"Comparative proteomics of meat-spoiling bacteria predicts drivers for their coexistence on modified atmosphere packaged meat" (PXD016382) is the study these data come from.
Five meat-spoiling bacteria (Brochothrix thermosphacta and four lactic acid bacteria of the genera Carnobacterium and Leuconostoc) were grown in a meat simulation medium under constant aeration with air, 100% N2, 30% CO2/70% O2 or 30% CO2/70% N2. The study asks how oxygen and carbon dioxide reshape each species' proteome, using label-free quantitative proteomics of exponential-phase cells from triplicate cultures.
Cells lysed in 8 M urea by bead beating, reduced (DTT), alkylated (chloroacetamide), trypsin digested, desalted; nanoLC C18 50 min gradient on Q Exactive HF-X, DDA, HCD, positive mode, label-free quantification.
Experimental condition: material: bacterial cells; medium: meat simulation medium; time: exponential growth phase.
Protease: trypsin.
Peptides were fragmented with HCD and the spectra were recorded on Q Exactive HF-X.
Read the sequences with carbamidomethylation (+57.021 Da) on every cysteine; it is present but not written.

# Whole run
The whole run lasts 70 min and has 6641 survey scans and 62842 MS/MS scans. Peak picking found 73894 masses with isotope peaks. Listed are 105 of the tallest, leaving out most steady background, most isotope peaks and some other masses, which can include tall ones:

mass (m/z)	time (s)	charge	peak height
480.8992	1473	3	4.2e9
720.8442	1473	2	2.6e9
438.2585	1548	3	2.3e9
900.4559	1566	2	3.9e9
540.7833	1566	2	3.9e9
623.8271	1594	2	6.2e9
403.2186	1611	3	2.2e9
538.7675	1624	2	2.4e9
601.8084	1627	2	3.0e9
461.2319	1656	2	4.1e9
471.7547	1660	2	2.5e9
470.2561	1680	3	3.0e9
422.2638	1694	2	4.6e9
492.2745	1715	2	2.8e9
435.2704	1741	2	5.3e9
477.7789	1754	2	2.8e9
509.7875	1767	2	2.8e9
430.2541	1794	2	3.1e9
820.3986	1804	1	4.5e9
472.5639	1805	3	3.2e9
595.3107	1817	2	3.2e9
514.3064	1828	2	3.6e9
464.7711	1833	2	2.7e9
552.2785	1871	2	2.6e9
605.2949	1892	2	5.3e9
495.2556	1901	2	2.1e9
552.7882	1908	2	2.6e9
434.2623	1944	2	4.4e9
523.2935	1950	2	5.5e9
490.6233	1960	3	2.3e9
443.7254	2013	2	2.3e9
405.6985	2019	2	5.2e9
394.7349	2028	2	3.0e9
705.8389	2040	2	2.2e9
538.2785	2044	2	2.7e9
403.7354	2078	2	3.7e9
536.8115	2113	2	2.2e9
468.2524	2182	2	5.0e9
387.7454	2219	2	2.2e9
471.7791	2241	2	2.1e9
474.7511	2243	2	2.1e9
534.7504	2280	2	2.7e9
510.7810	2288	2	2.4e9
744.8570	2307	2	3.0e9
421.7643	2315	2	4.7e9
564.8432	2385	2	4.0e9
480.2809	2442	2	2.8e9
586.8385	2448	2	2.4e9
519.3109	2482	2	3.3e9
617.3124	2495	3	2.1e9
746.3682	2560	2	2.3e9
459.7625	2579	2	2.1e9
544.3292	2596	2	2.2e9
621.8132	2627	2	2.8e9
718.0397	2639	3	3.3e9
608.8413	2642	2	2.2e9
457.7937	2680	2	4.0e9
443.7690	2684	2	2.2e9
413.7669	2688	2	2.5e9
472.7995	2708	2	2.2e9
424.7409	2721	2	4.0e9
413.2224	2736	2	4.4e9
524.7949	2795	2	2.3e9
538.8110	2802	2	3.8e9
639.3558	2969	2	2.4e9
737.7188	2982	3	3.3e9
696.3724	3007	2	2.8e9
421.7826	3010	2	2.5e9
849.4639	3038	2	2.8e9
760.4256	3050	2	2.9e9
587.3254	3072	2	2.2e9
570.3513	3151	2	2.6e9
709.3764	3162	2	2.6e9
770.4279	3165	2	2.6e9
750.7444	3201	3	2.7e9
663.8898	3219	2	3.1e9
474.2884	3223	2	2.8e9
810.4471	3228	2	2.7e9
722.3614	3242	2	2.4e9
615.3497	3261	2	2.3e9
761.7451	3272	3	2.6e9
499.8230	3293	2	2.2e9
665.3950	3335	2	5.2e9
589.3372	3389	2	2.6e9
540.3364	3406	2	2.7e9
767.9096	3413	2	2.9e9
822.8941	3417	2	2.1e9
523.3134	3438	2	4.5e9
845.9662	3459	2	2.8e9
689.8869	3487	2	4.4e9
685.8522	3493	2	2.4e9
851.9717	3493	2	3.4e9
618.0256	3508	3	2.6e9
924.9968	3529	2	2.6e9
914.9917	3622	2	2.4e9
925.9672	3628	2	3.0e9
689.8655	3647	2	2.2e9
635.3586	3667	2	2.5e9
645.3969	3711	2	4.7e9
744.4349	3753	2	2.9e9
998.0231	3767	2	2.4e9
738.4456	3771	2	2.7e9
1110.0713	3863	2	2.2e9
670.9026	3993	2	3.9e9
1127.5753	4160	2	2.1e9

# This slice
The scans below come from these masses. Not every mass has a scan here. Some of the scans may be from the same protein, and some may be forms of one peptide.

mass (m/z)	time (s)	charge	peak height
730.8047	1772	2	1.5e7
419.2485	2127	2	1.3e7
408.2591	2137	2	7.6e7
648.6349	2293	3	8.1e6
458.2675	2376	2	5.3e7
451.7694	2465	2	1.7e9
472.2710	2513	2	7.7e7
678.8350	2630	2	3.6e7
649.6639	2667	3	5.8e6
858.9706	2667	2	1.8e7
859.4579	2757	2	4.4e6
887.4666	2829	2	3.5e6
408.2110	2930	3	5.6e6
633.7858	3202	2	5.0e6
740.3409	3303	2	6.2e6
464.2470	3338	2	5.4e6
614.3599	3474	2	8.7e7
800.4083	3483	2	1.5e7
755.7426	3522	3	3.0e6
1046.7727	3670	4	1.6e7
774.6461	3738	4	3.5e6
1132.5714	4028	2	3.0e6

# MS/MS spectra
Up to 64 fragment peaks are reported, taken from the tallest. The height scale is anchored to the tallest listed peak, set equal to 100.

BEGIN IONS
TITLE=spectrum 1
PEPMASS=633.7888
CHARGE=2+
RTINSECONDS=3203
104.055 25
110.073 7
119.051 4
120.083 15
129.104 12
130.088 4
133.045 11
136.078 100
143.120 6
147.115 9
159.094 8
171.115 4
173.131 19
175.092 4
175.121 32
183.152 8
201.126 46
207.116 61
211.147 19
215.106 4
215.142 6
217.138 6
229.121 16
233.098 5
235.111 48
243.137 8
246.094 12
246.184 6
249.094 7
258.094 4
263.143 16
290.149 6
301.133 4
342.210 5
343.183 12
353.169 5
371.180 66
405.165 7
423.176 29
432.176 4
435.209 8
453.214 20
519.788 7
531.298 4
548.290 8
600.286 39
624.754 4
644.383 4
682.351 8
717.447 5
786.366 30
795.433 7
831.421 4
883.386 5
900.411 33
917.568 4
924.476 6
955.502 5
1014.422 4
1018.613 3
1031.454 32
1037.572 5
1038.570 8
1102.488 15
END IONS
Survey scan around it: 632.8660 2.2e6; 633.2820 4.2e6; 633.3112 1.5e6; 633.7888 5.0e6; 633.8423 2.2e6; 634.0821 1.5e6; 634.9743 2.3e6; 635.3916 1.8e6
Sequence: YAMNWFYDR via the M+1 peak
Assignment confidence: 99%
Protein: 6-phospho-beta-glucosidase (RAK27_14990, A0AAW9JTV5)
Peak annotations: 104.055 -> imm(M); 120.083 -> imm(F); 136.078 -> imm(Y); 159.094 -> imm(W); 175.121 -> y_1; 207.116 -> a_2; 235.111 -> b_2; 246.094 -> internal MN; 290.149 -> y_2; 301.133 -> internal NW; 432.176 -> internal MNW; 435.209 -> y_3-H2O; 453.214 -> y_3; 600.286 -> y_4; 786.366 -> y_5; 883.386 -> y_6-NH3; 900.411 -> y_6; 1014.422 -> y_7-NH3; 1031.454 -> y_7; 1102.488 -> y_8

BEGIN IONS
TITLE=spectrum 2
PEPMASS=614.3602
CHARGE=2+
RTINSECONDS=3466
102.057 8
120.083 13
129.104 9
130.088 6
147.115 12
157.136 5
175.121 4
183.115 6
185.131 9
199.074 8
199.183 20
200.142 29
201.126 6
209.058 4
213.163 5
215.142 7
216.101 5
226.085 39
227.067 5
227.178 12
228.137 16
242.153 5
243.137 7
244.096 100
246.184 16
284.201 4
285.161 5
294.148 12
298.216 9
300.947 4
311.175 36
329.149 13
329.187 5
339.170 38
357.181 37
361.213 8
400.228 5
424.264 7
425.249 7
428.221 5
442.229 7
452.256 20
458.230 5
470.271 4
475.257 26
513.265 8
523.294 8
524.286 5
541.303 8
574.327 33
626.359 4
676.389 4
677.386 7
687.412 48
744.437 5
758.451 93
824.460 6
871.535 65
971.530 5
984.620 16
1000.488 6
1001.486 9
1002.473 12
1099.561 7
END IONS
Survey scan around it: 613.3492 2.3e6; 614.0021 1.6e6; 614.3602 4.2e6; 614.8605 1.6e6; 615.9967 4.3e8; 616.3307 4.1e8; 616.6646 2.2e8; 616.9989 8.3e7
Sequence: ENILALVNDVK
Assignment confidence: 99%
Protein: Tagatose-6-phosphate kinase (pfkB, A0AAW9JNJ3)
Peak annotations: 102.057 -> a_1; 129.104 -> y_1-H2O; 130.088 -> y_1-NH3; 147.115 -> y_1; 157.136 -> internal LA-CO; 185.131 -> internal LA; 199.183 -> internal IL-CO; 200.142 -> internal NI-CO; 213.163 -> internal LV; 216.101 -> a_2; 226.085 -> b_2-H2O; 227.067 -> b_2-NH3; 227.178 -> internal IL; 228.137 -> internal NI; 244.096 -> b_2; 246.184 -> y_2; 284.201 -> internal ALV; 298.216 -> internal ILA; 329.149 -> internal VND; 329.187 -> a_3; 339.170 -> b_3-H2O; 357.181 -> b_3; 361.213 -> y_3; 428.221 -> internal VNDV; 452.256 -> b_4-H2O; 458.230 -> y_4-NH3; 470.271 -> b_4; 475.257 -> y_4; 523.294 -> b_5-H2O; 541.303 -> b_5; 574.327 -> y_5; 687.412 -> y_6; 758.451 -> y_7; 871.535 -> y_8; 984.620 -> y_9

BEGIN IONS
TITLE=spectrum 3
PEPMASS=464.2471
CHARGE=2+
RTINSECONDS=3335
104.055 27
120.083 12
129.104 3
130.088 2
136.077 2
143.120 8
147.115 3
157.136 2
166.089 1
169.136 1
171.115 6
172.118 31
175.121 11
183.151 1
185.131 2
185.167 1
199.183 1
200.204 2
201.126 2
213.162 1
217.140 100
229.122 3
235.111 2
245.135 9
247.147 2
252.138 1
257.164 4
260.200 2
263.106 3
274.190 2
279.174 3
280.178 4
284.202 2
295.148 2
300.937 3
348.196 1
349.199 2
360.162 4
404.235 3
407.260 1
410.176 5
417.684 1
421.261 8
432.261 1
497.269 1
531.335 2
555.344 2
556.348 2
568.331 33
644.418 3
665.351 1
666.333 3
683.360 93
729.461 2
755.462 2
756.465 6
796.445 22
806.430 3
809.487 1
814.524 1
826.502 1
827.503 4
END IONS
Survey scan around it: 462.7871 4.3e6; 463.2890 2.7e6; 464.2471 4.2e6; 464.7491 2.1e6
Sequence: MIDFFVR
Assignment confidence: 99%
Protein: 6-phospho-beta-glucosidase (RAK27_14990, A0AAW9JTV5)
Peak annotations: 104.055 -> imm(M); 120.083 -> imm(F); 175.121 -> y_1; 201.126 -> internal ID-CO; 217.140 -> a_2; 229.122 -> internal ID; 235.111 -> internal DF-CO; 245.135 -> b_2; 247.147 -> internal FV; 257.164 -> y_2-NH3; 263.106 -> internal DF; 274.190 -> y_2; 295.148 -> internal FF; 360.162 -> b_3; 404.235 -> y_3-NH3; 410.176 -> internal DFF; 421.261 -> y_3; 568.331 -> y_4; 665.351 -> y_5-H2O; 666.333 -> y_5-NH3; 683.360 -> y_5; 796.445 -> y_6

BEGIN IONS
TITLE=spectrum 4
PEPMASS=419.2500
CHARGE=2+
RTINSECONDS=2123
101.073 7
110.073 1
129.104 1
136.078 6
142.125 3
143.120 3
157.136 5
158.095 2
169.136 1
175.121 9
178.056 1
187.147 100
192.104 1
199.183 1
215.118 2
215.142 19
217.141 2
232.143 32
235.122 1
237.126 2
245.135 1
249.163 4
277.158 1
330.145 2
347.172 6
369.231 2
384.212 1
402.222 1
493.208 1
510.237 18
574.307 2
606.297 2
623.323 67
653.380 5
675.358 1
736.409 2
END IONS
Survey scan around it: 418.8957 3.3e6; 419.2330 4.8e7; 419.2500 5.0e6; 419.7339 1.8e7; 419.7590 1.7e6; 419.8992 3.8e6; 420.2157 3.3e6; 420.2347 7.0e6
Sequence: none found

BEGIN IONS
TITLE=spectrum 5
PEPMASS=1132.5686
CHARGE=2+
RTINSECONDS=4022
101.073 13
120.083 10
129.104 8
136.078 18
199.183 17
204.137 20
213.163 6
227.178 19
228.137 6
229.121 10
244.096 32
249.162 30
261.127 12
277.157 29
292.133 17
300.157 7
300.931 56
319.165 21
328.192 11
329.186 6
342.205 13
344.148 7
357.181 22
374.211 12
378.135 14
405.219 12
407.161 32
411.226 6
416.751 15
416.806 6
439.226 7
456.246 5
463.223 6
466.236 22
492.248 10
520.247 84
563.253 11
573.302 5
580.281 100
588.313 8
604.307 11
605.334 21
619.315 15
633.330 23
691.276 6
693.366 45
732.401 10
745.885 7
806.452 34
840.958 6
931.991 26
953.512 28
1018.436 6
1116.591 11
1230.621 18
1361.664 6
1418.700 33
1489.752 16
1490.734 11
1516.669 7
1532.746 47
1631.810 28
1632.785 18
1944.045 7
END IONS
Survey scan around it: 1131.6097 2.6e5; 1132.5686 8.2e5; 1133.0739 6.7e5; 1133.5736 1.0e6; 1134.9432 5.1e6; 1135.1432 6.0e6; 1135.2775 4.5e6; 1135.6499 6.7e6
Sequence: IYQDIVNGMNYFLINFDGK
Assignment confidence: 99%
Protein: GNAT family N-acetyltransferase (RAK27_03640, A0AAW9K2R7)
Peak annotations: 101.073 -> imm(Q); 120.083 -> imm(F); 129.104 -> y_1-H2O; 136.078 -> imm(Y); 199.183 -> internal LI-CO; 204.137 -> y_2; 213.163 -> internal IV; 227.178 -> internal LI; 228.137 -> internal IN; 229.121 -> internal DI; 244.096 -> internal QD; 249.162 -> a_2; 277.157 -> b_2; 292.133 -> internal YQ; 319.165 -> y_3; 328.192 -> internal DIV; 357.181 -> internal QDI; 405.219 -> b_3; 407.161 -> internal YQD; 466.236 -> y_4; 520.247 -> b_4; 563.253 -> y_5-NH3; 580.281 -> y_5; 605.334 -> a_5; 633.330 -> b_5; 693.366 -> y_6; 732.401 -> b_6; 806.452 -> y_7; 953.512 -> y_8; 1116.591 -> y_9; 1230.621 -> y_10; 1361.664 -> y_11; 1418.700 -> y_12; 1532.746 -> y_13; 1631.810 -> y_14

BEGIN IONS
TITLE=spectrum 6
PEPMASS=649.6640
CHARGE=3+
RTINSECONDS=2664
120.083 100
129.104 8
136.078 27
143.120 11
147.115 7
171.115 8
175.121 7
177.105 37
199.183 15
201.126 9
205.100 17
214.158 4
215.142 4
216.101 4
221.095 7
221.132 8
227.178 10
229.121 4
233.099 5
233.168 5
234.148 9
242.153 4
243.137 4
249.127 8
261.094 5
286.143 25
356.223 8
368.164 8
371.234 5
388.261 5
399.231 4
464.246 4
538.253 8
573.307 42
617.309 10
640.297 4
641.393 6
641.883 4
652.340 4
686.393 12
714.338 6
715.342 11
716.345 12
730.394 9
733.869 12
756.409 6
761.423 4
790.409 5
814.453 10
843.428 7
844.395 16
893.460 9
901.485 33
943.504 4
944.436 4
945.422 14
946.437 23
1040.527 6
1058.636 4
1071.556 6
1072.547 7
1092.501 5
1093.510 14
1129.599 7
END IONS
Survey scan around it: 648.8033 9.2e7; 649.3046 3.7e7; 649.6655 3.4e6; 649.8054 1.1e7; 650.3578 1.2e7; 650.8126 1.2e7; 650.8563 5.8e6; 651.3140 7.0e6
Sequence: YGFIYVDKDNEGQGTLK
Assignment confidence: 90%
Protein: 6-phospho-beta-glucosidase (RAK27_14990, A0AAW9JTV5)
Peak annotations: 120.083 -> imm(F); 129.104 -> y_1-H2O; 136.078 -> imm(Y); 147.115 -> y_1; 201.126 -> y_4-NH3^2+; 221.095 -> b_2; 368.164 -> b_3; 652.340 -> y_12^2+; 733.869 -> y_13^2+; 790.409 -> y_14^2+; 844.395 -> b_15^2+; 944.436 -> y_9-NH3; 1071.556 -> y_10-H2O; 1072.547 -> y_10-NH3
Probably mixed in: GIDISQIPATER, 2+, precursor 650.36. Ions: 171.115 -> b_2; 175.121 -> y_1; 286.143 -> b_3; 399.231 -> b_4; 573.307 -> y_5; 686.393 -> y_6; 814.453 -> y_7; 901.485 -> y_8; 1129.599 -> y_10

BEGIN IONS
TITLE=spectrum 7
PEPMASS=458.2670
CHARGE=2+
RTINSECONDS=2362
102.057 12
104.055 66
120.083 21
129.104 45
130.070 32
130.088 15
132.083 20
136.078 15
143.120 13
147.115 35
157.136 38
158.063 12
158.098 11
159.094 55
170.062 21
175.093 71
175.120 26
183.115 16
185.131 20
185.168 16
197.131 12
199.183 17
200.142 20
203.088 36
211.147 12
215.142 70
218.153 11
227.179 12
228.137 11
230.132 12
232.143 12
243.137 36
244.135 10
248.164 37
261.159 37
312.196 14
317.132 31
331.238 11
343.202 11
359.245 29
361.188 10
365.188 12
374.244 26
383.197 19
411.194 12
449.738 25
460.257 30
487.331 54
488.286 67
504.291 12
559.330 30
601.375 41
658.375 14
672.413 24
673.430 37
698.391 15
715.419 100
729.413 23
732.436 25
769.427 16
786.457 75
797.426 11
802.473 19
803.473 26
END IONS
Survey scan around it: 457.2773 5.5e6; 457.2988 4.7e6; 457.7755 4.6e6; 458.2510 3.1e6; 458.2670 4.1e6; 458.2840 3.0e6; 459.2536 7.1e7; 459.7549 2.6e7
Sequence: EDAILLNK
Assignment confidence: 99%
Protein: GNAT family N-acetyltransferase (RAK27_03640, A0AAW9K2R7)
Peak annotations: 102.057 -> a_1; 129.104 -> y_1-H2O; 130.088 -> y_1-NH3; 147.115 -> y_1; 244.135 -> y_2-NH3; 261.159 -> y_2; 374.244 -> y_3; 411.194 -> b_4-H2O; 487.331 -> y_4
Probably mixed in: MANIELAR, 2+, precursor 459.25. Ions: 175.120 -> y_1; 203.088 -> b_2; 317.132 -> b_3; 359.245 -> y_3; 488.286 -> y_4; 601.375 -> y_5; 715.419 -> y_6; 786.457 -> y_7

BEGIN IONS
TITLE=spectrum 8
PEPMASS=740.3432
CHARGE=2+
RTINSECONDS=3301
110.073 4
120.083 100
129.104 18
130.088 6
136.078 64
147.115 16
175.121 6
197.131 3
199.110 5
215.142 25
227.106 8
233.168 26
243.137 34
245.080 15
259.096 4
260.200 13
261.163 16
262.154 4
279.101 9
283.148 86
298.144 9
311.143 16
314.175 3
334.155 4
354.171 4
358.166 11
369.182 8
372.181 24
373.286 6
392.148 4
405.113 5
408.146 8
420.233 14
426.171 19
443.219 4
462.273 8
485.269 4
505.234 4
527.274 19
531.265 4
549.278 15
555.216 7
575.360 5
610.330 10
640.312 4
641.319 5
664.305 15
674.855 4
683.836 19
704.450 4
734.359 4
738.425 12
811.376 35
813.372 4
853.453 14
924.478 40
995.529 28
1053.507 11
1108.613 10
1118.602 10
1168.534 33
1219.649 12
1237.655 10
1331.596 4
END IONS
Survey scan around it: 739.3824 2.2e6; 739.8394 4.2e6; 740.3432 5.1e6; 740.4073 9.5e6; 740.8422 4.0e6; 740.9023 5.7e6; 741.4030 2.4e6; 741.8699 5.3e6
Sequence: FYDELFDECLK via the M+1 peak
Assignment confidence: 99%
Protein: 6-phospho-beta-glucosidase (RAK27_14990, A0AAW9JTV5)
Peak annotations: 120.083 -> imm(F); 129.104 -> y_1-H2O; 130.088 -> y_1-NH3; 136.078 -> imm(Y); 147.115 -> y_1; 215.142 -> internal EL-CO; 233.168 -> internal LF-CO; 243.137 -> internal EL; 245.080 -> internal DE; 260.200 -> y_2; 261.163 -> internal LF; 279.101 -> internal YD; 283.148 -> a_2; 311.143 -> b_2; 358.166 -> internal DEL; 392.148 -> internal FDE; 405.113 -> internal DEC; 408.146 -> internal YDE; 420.233 -> y_3; 426.171 -> b_3; 505.234 -> internal DELF; 531.265 -> y_4-H2O; 549.278 -> y_4; 555.216 -> b_4; 664.305 -> y_5; 811.376 -> y_6; 1053.507 -> y_8; 1168.534 -> y_9; 1331.596 -> y_10

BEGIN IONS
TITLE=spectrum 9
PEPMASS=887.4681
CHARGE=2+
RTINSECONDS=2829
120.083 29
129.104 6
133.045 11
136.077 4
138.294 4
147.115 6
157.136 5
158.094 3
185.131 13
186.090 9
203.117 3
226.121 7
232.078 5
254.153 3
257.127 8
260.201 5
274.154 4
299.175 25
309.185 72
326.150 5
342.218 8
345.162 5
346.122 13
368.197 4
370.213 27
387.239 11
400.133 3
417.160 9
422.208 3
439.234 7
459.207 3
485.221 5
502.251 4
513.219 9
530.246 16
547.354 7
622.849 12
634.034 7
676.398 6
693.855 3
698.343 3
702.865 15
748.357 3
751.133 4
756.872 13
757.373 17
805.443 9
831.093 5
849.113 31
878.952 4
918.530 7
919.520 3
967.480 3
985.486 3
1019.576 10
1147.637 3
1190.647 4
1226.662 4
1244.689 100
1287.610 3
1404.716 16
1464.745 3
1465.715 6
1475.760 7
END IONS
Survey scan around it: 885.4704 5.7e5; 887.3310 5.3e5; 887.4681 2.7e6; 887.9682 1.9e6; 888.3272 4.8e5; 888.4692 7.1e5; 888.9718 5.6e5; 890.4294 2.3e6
Sequence: IFPKGDESEPNELGLK via the M+1 peak
Assignment confidence: 55%
Protein: 6-phospho-beta-glucosidase (RAK27_14990, A0AAW9JTV5), if the peptide is right
Peak annotations: 120.083 -> imm(F); 129.104 -> y_1-H2O; 147.115 -> y_1; 260.201 -> y_2; 502.251 -> b_9^2+; 757.373 -> b_14^2+

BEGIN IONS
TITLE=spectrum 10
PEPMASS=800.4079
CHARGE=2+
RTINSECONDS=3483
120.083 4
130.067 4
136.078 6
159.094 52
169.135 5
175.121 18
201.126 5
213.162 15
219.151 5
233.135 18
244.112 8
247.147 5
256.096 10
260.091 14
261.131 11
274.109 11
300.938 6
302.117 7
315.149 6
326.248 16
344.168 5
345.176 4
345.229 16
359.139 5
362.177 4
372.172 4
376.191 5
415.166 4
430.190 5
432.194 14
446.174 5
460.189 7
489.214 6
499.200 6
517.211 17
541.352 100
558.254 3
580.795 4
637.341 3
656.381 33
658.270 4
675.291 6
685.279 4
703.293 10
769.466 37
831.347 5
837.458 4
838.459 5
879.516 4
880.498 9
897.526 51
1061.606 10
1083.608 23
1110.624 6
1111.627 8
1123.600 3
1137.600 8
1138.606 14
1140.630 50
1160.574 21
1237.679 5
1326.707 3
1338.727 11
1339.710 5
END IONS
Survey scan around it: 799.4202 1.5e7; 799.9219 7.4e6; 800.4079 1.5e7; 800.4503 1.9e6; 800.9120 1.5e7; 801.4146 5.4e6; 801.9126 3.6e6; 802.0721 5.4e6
Sequence: ASDWGWQIDPVGLR
Assignment confidence: 99%
Protein: 6-phospho-beta-glucosidase (RAK27_14990, A0AAW9JTV5)
Peak annotations: 159.094 -> imm(W); 175.121 -> y_1; 244.112 -> internal WG; 256.096 -> b_3-H2O; 274.109 -> b_3; 302.117 -> internal DW; 315.149 -> internal WQ; 345.229 -> y_3; 359.139 -> internal DWG; 372.172 -> internal GWQ; 430.190 -> internal WGW; 432.194 -> a_4; 446.174 -> internal SDWG; 460.189 -> b_4; 489.214 -> a_5; 499.200 -> b_5-H2O; 517.211 -> b_5; 541.352 -> y_5; 558.254 -> internal WGWQ; 656.381 -> y_6; 685.279 -> b_6-H2O; 703.293 -> b_6; 769.466 -> y_7; 831.347 -> b_7; 879.516 -> y_8-H2O; 880.498 -> y_8-NH3; 897.526 -> y_8; 1083.608 -> y_9; 1123.600 -> y_10-NH3; 1140.630 -> y_10; 1326.707 -> y_11
Probably mixed in: M(ox)ITVSNVSLLFSDR, 2+, precursor 799.43. Ions: 261.131 -> b_2; 362.177 -> b_3; 637.341 -> y_5; 837.458 -> y_7; 1137.600 -> y_10

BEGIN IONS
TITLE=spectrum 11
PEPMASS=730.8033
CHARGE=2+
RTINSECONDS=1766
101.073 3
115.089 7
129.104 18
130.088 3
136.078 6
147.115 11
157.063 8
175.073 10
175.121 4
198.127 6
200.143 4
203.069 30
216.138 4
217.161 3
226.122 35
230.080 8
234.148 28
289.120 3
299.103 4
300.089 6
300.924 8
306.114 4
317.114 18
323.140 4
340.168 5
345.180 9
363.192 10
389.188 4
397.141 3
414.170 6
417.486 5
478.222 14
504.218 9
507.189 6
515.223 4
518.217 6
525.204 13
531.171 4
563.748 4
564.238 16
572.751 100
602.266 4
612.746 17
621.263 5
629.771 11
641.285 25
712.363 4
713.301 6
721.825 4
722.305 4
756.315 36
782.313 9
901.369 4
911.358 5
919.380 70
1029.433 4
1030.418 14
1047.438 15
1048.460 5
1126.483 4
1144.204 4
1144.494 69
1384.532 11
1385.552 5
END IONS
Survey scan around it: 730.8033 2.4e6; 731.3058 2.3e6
Sequence: SDNPQYDYDESK
Assignment confidence: 99%
Protein: 6-phospho-beta-glucosidase (RAK27_14990, A0AAW9JTV5)
Peak annotations: 101.073 -> imm(Q); 129.104 -> y_1-H2O; 130.088 -> y_1-NH3; 136.078 -> imm(Y); 147.115 -> y_1; 175.073 -> a_2; 198.127 -> internal PQ-CO; 203.069 -> b_2; 216.138 -> y_2-H2O; 226.122 -> internal PQ; 230.080 -> internal DN; 234.148 -> y_2; 289.120 -> a_3; 299.103 -> b_3-H2O; 300.089 -> b_3-NH3; 317.114 -> b_3; 340.168 -> internal NPQ; 345.180 -> y_3-H2O; 363.192 -> y_3; 389.188 -> internal PQY; 397.141 -> b_4-NH3; 414.170 -> b_4; 478.222 -> y_4; 504.218 -> internal PQYD; 515.223 -> y_8-H2O^2+; 525.204 -> b_5-NH3; 563.748 -> y_9-H2O^2+; 564.238 -> y_9-NH3^2+; 572.751 -> y_9^2+; 621.263 -> y_10-NH3^2+; 629.771 -> y_10^2+; 641.285 -> y_5; 756.315 -> y_6; 782.313 -> internal PQYDYD; 901.369 -> y_7-H2O; 919.380 -> y_7; 1029.433 -> y_8-H2O; 1030.418 -> y_8-NH3; 1047.438 -> y_8; 1126.483 -> y_9-H2O; 1144.494 -> y_9

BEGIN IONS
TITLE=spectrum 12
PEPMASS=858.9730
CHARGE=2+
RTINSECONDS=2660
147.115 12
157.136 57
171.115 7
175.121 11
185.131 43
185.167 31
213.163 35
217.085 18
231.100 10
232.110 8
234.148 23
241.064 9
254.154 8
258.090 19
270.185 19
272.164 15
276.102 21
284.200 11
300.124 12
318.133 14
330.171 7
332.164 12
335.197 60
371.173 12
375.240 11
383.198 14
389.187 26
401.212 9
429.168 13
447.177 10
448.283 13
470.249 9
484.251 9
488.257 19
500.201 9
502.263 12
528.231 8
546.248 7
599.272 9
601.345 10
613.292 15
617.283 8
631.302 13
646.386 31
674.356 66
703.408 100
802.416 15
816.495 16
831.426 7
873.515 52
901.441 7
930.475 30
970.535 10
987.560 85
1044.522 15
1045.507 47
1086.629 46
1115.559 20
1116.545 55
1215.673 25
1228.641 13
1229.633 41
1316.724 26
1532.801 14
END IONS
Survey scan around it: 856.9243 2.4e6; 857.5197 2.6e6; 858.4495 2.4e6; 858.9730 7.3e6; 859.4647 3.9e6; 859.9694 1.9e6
Sequence: AISETEVNGLGPTITSK
Assignment confidence: 90%
Protein: Tagatose-6-phosphate kinase (pfkB, A0AAW9JNJ3)
Peak annotations: 147.115 -> y_1; 157.136 -> a_2; 171.115 -> internal GL; 185.131 -> b_2; 217.085 -> internal SE; 231.100 -> internal ET; 234.148 -> y_2; 254.154 -> b_3-H2O; 272.164 -> b_3; 300.124 -> internal SET-H2O; 318.133 -> internal SET; 330.171 -> internal ISE; 335.197 -> y_3; 383.198 -> b_4-H2O; 401.212 -> b_4; 447.177 -> internal SETE; 448.283 -> y_4; 484.251 -> b_5-H2O; 613.292 -> b_6-H2O; 631.302 -> b_6; 646.386 -> y_6; 703.408 -> y_7; 816.495 -> y_8; 873.515 -> y_9; 901.441 -> b_9; 970.535 -> y_10-NH3; 987.560 -> y_10; 1086.629 -> y_11; 1215.673 -> y_12; 1316.724 -> y_13; 1532.801 -> y_15

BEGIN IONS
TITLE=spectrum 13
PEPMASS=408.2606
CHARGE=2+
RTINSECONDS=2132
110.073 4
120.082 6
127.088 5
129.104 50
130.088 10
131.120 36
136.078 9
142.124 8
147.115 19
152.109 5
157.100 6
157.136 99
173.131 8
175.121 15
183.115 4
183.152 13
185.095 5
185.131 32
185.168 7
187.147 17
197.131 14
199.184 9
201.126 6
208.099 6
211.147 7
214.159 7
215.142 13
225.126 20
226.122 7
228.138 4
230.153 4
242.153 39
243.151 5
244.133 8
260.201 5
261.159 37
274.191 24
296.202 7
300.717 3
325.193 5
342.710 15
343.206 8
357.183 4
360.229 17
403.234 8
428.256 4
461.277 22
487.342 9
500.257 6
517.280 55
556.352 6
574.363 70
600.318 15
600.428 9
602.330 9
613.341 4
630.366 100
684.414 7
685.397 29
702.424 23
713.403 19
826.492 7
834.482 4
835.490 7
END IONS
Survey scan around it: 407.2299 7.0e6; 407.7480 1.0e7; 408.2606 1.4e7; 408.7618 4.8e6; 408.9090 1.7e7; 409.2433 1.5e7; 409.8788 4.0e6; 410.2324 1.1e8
Sequence: IQLTVNK
Assignment confidence: 95%
Protein: GNAT family N-acetyltransferase (RAK27_03640, A0AAW9K2R7)
Peak annotations: 129.104 -> y_1-H2O; 130.088 -> y_1-NH3; 147.115 -> y_1; 214.159 -> a_2; 225.126 -> b_2-NH3; 242.153 -> b_2; 244.133 -> y_2-NH3; 261.159 -> y_2; 342.710 -> y_6-H2O^2+; 343.206 -> y_3-NH3; 360.229 -> y_3; 428.256 -> internal LTVN; 461.277 -> y_4; 556.352 -> y_5-H2O; 574.363 -> y_5; 684.414 -> y_6-H2O; 685.397 -> y_6-NH3; 702.424 -> y_6

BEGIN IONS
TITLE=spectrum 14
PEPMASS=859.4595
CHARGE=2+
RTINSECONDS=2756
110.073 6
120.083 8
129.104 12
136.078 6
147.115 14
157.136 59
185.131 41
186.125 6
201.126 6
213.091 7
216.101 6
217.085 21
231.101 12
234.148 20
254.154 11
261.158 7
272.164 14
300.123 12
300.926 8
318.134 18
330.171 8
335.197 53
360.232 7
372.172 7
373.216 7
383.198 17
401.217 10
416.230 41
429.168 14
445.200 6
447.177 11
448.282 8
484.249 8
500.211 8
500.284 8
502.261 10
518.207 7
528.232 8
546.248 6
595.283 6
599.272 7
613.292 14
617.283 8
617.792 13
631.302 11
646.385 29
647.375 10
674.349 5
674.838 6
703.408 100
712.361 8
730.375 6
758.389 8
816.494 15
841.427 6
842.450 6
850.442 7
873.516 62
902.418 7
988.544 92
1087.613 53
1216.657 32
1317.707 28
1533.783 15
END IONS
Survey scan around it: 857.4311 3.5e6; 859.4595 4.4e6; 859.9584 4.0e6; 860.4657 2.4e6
Compared with scan 12, this peptide measures about 0.97 Da heavier. Recurring here: scan 12's y_1, y_2, y_3, y_4, y_6, y_7, y_8 and y_9. Moved by the same mass: scan 12's b_9 to 902.418, y_10 to 988.544, y_11 to 1087.613, y_12 to 1216.657, y_13 to 1317.707.
Sequence: AISETEVN(deam)GLGPTITSK
Assignment confidence: 99%
Protein: Tagatose-6-phosphate kinase (pfkB, A0AAW9JNJ3)
Peak annotations: 129.104 -> y_1-H2O; 147.115 -> y_1; 157.136 -> a_2; 185.131 -> b_2; 201.126 -> internal IS; 213.091 -> internal ET-H2O; 217.085 -> internal SE; 231.101 -> internal ET; 234.148 -> y_2; 254.154 -> b_3-H2O; 272.164 -> b_3; 300.123 -> internal SET-H2O; 318.134 -> internal SET; 330.171 -> internal ISE; 335.197 -> y_3; 383.198 -> b_4-H2O; 445.200 -> internal TEVN(deam); 447.177 -> internal SETE; 448.282 -> y_4; 484.249 -> b_5-H2O; 502.261 -> b_5; 613.292 -> b_6-H2O; 631.302 -> b_6; 646.385 -> y_6; 703.408 -> y_7; 712.361 -> b_7-H2O; 730.375 -> b_7; 758.389 -> y_15-H2O^2+; 816.494 -> y_8; 873.516 -> y_9; 902.418 -> b_9; 988.544 -> y_10; 1087.613 -> y_11; 1216.657 -> y_12; 1317.707 -> y_13; 1533.783 -> y_15

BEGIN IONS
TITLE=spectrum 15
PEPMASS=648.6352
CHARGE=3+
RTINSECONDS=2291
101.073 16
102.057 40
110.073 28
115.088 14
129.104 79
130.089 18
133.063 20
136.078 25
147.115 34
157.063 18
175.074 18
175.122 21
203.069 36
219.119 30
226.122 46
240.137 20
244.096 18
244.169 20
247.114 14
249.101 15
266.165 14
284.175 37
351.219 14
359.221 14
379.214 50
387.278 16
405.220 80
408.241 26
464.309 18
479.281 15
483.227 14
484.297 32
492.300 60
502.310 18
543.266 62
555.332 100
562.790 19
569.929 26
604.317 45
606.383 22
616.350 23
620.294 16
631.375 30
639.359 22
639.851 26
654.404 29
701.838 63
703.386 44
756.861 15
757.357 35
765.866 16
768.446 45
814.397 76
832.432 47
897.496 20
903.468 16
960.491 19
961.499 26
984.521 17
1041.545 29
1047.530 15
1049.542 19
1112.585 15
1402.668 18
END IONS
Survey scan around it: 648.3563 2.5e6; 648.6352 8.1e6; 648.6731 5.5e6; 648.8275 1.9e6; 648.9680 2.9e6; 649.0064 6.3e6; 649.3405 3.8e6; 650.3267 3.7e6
Relative to scan 11, the neutral mass is about 483.29 Da heavier. Shared peaks include scan 11's b_2. Moved by the same mass, divided by the ion's charge: that scan's y_4 to 961.499 (y_8 here), y_7 to 1402.668 (y_11 here), y_9^2+ to 814.397 (y_13^2+ here).
Sequence: SDNPQYDYDESKDLVR
Assignment confidence: 99%
Protein: 6-phospho-beta-glucosidase (RAK27_14990, A0AAW9JTV5)
Peak annotations: 101.073 -> imm(Q); 102.057 -> imm(E); 136.078 -> imm(Y); 175.074 -> a_2; 175.122 -> y_1; 203.069 -> b_2; 359.221 -> y_6^2+; 387.278 -> y_3; 484.297 -> y_4-H2O; 502.310 -> y_4; 543.266 -> y_13^3+; 562.790 -> y_9^2+; 701.838 -> y_11^2+; 756.861 -> y_12-H2O^2+; 757.357 -> y_12-NH3^2+; 765.866 -> y_12^2+; 814.397 -> y_13^2+; 961.499 -> y_8; 1402.668 -> y_11
Probably mixed in: KFEQAVEAGSENVASLHK, 3+, precursor 648.68. Ions: 147.115 -> y_1; 284.175 -> y_2; 405.220 -> b_3; 555.332 -> y_5; 604.317 -> b_5; 654.404 -> y_6; 703.386 -> b_6; 768.446 -> y_7; 832.432 -> b_7; 897.496 -> y_8; 903.468 -> b_8; 960.491 -> b_9; 984.521 -> y_9; 1041.545 -> y_10; 1047.530 -> b_10; 1112.585 -> y_11

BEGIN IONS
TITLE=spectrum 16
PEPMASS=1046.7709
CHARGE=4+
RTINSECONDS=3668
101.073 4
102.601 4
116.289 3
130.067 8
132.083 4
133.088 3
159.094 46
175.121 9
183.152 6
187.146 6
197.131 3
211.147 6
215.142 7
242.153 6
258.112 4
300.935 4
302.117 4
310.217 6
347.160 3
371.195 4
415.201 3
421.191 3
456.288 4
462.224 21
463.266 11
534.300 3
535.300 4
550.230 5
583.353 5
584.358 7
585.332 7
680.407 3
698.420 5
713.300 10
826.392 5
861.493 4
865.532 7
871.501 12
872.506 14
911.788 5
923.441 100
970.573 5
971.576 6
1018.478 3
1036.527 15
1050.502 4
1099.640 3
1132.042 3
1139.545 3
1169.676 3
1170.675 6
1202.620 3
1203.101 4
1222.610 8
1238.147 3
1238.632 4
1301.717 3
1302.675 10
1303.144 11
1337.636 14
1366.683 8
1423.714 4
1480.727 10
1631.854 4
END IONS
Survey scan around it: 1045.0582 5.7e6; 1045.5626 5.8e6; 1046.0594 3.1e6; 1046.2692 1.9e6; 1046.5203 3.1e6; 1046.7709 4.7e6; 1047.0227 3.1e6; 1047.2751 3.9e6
Sequence: unknown

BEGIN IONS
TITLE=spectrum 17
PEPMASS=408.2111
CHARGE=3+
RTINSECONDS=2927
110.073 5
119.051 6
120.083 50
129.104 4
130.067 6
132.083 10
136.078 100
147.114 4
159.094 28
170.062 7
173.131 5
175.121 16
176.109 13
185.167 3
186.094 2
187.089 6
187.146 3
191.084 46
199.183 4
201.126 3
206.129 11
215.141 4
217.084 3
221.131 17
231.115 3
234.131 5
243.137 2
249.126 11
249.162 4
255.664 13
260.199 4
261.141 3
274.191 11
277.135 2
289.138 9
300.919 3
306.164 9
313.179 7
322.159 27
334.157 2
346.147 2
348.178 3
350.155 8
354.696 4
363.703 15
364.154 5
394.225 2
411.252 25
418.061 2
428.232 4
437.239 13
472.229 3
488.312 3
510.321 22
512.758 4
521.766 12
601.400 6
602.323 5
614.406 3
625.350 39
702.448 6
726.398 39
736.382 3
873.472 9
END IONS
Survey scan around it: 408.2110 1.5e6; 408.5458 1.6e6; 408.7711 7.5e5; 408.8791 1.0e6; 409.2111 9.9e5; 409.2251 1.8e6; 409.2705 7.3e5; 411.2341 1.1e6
Sequence: YWFTDVHVR
Assignment confidence: 99%
Protein: 6-phospho-beta-glucosidase (RAK27_14990, A0AAW9JTV5)
Peak annotations: 110.073 -> imm(H); 120.083 -> imm(F); 136.078 -> imm(Y); 159.094 -> imm(W); 175.121 -> y_1; 206.129 -> y_3^2+; 217.084 -> internal TD; 221.131 -> internal FT-CO; 231.115 -> internal FT-H2O; 249.126 -> internal FT; 255.664 -> y_4^2+; 274.191 -> y_2; 306.164 -> internal WF-CO; 313.179 -> y_5^2+; 322.159 -> a_2; 334.157 -> internal WF; 346.147 -> internal FTD-H2O; 350.155 -> b_2; 354.696 -> y_6-H2O^2+; 363.703 -> y_6^2+; 364.154 -> internal FTD; 394.225 -> y_3-NH3; 411.252 -> y_3; 428.232 -> y_7-H2O^2+; 437.239 -> y_7^2+; 510.321 -> y_4; 521.766 -> y_8-NH3^2+; 625.350 -> y_5; 726.398 -> y_6; 873.472 -> y_7

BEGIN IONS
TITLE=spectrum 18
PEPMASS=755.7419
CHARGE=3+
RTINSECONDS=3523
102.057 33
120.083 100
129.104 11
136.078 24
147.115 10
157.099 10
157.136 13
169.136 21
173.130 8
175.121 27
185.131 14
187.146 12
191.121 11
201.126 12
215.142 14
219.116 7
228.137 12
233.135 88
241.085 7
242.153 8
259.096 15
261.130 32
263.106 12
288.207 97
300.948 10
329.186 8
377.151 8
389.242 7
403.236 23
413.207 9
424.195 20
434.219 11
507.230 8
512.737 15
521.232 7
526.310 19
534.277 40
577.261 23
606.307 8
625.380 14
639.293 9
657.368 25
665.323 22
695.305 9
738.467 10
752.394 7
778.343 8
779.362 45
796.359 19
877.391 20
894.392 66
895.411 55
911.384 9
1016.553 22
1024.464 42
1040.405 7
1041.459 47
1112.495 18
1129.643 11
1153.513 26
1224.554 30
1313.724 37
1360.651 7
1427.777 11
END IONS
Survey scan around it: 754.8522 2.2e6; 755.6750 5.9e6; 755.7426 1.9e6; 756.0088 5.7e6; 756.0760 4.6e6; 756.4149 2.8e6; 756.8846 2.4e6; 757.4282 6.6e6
Sequence: M(ox)IYTVTLNPSIDYIVHLEK
Assignment confidence: 90%
Protein: Tagatose-6-phosphate kinase (pfkB, A0AAW9JNJ3)
Peak annotations: 102.057 -> imm(E); 129.104 -> y_1-H2O; 136.078 -> imm(Y); 147.115 -> y_1; 233.135 -> a_2; 261.130 -> b_2; 329.186 -> internal TLN; 389.242 -> y_3; 413.207 -> internal PSID; 424.195 -> b_3; 507.230 -> b_4-H2O; 526.310 -> y_4; 606.307 -> b_5-H2O; 625.380 -> y_5; 657.368 -> y_11^2+; 738.467 -> y_6; 1016.553 -> y_8; 1129.643 -> y_9; 1313.724 -> y_11; 1427.777 -> y_12
Probably mixed in: LAEEHDTVEEAFDNMMDIR, 3+, precursor 755.68. Ions: 175.121 -> y_1; 185.131 -> b_2; 288.207 -> y_2; 403.236 -> y_3; 534.277 -> y_4; 665.323 -> y_5; 695.305 -> b_6; 779.362 -> y_6; 796.359 -> b_7; 894.392 -> y_7; 1024.464 -> b_9; 1041.459 -> y_8; 1112.495 -> y_9; 1153.513 -> b_10; 1224.554 -> b_11

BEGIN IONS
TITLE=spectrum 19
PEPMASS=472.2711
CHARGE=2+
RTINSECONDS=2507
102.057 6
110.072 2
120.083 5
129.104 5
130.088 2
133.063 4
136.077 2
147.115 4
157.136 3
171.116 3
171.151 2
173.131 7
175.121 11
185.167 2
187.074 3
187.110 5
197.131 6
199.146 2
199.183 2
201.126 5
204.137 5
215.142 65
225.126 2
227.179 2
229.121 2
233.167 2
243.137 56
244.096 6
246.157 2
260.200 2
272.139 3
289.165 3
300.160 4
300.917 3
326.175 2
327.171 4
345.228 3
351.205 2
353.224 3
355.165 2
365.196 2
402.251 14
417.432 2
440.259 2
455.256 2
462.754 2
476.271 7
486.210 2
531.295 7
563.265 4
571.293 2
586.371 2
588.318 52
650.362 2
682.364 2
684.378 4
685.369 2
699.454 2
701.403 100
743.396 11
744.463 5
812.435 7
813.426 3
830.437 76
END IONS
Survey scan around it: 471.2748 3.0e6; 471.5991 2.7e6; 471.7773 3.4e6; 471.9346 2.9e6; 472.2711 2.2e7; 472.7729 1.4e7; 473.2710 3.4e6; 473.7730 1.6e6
Sequence: IELGELNR
Assignment confidence: 99%
Protein: Tagatose-6-phosphate kinase (pfkB, A0AAW9JNJ3)
Peak annotations: 102.057 -> imm(E); 171.116 -> internal LG; 175.121 -> y_1; 187.074 -> internal GE; 215.142 -> a_2; 225.126 -> b_2-H2O; 243.137 -> b_2; 272.139 -> y_2-NH3; 289.165 -> y_2; 300.160 -> internal ELG; 351.205 -> y_6^2+; 402.251 -> y_3; 531.295 -> y_4; 571.293 -> y_5-NH3; 588.318 -> y_5; 684.378 -> y_6-NH3; 701.403 -> y_6; 812.435 -> y_7-H2O; 813.426 -> y_7-NH3

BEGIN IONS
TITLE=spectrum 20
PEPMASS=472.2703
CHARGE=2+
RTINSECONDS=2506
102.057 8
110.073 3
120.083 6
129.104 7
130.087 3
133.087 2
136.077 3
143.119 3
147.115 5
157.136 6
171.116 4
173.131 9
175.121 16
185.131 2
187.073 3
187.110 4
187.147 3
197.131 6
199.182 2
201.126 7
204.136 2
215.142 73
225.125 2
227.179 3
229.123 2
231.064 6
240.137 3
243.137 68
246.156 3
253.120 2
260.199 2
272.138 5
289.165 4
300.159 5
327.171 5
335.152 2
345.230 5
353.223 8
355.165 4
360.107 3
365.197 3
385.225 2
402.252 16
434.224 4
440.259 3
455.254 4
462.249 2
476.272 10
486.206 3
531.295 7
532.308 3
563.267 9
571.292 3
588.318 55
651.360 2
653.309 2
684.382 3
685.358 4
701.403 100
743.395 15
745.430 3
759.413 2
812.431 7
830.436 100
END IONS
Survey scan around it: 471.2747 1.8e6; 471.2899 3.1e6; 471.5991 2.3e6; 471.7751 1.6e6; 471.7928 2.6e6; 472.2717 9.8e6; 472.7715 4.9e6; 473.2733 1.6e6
Same precursor as scan 19 and at about the same time. Recurring here: that scan's b_2, y_1, y_2, y_3, y_4, y_5 and y_6.
Sequence: IELGELNR
Assignment confidence: 99%
Protein: Tagatose-6-phosphate kinase (pfkB, A0AAW9JNJ3)
Peak annotations: 102.057 -> imm(E); 143.119 -> internal LG-CO; 171.116 -> internal LG; 175.121 -> y_1; 187.073 -> internal GE; 215.142 -> a_2; 225.125 -> b_2-H2O; 243.137 -> b_2; 272.138 -> y_2-NH3; 289.165 -> y_2; 300.159 -> internal ELG; 385.225 -> y_3-NH3; 402.252 -> y_3; 531.295 -> y_4; 571.292 -> y_5-NH3; 588.318 -> y_5; 684.382 -> y_6-NH3; 701.403 -> y_6; 812.431 -> y_7-H2O

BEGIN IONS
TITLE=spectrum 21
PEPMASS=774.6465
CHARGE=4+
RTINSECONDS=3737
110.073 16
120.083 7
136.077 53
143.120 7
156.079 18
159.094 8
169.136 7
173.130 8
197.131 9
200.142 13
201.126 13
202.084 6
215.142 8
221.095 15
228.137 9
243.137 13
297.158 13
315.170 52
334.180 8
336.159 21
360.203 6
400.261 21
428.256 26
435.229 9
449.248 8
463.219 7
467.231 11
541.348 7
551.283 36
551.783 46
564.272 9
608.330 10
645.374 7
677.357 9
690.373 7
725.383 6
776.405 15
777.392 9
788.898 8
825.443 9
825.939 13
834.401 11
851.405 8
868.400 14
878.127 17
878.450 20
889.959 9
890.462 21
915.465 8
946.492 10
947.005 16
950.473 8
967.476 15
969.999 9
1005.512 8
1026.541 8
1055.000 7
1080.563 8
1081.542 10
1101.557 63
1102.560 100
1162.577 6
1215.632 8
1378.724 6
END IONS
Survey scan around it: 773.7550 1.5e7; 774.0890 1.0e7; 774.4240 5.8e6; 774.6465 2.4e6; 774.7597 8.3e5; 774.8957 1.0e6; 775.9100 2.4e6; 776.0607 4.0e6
Sequence: YGIEPVITLSHFEMPYHLVTEYGGWR via the M+1 peak
Assignment confidence: 90%
Protein: 6-phospho-beta-glucosidase (RAK27_14990, A0AAW9JTV5)
Peak annotations: 110.073 -> imm(H); 120.083 -> imm(F); 136.077 -> imm(Y); 159.094 -> imm(W); 221.095 -> b_2; 334.180 -> b_3; 868.400 -> y_7; 967.476 -> y_8; 1055.000 -> y_17^2+; 1080.563 -> y_9

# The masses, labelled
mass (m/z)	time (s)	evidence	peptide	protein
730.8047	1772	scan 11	SDNPQYDYDESK	6-phospho-beta-glucosidase (A0AAW9JTV5)
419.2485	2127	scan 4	unlabelled	-
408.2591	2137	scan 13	IQLTVNK	GNAT family N-acetyltransferase (A0AAW9K2R7)
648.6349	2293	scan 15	SDNPQYDYDESKDLVR	6-phospho-beta-glucosidase (A0AAW9JTV5)
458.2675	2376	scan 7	EDAILLNK	GNAT family N-acetyltransferase (A0AAW9K2R7)
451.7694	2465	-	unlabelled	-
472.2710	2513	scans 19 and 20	IELGELNR	pfkB
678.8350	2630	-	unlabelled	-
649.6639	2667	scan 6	YGFIYVDKDNEGQGTLK	6-phospho-beta-glucosidase (A0AAW9JTV5)
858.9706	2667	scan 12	AISETEVNGLGPTITSK	pfkB
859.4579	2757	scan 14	AISETEVN(deam)GLGPTITSK	pfkB
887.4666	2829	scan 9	IFPKGDESEPNELGLK via the M+1 peak (uncertain)	6-phospho-beta-glucosidase (A0AAW9JTV5), if the peptide is right
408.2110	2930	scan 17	YWFTDVHVR	6-phospho-beta-glucosidase (A0AAW9JTV5)
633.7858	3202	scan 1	YAMNWFYDR via the M+1 peak	6-phospho-beta-glucosidase (A0AAW9JTV5)
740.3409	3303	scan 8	FYDELFDECLK via the M+1 peak	6-phospho-beta-glucosidase (A0AAW9JTV5)
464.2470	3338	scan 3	MIDFFVR	6-phospho-beta-glucosidase (A0AAW9JTV5)
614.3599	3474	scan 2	ENILALVNDVK	pfkB
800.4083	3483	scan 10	ASDWGWQIDPVGLR	6-phospho-beta-glucosidase (A0AAW9JTV5)
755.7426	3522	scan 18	M(ox)IYTVTLNPSIDYIVHLEK	pfkB
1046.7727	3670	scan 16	unlabelled	-
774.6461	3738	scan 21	YGIEPVITLSHFEMPYHLVTEYGGWR via the M+1 peak	6-phospho-beta-glucosidase (A0AAW9JTV5)
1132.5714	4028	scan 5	IYQDIVNGMNYFLINFDGK	GNAT family N-acetyltransferase (A0AAW9K2R7)

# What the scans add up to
- Scans 1, 3, 6, 8, 10, 11, 15, 17 and 21: 9 peptides of 6-phospho-beta-glucosidase (RAK27_14990, A0AAW9JTV5). These scans cover residues 109-145, 149-155, 264-272, 322-337, 343-365 and 439-455 of its 476 residues. Scan 9 may belong here too.
- Scans 2, 12, 14, 18, 19 and 20: 4 peptides of Tagatose-6-phosphate kinase (pfkB, A0AAW9JNJ3). These scans cover residues 1-27, 95-111 and 289-299 of its 304 residues.
- Scans 5, 7 and 13: 3 peptides of GNAT family N-acetyltransferase (RAK27_03640, A0AAW9K2R7). These scans cover residues 11-18, 50-68 and 118-124 of its 168 residues.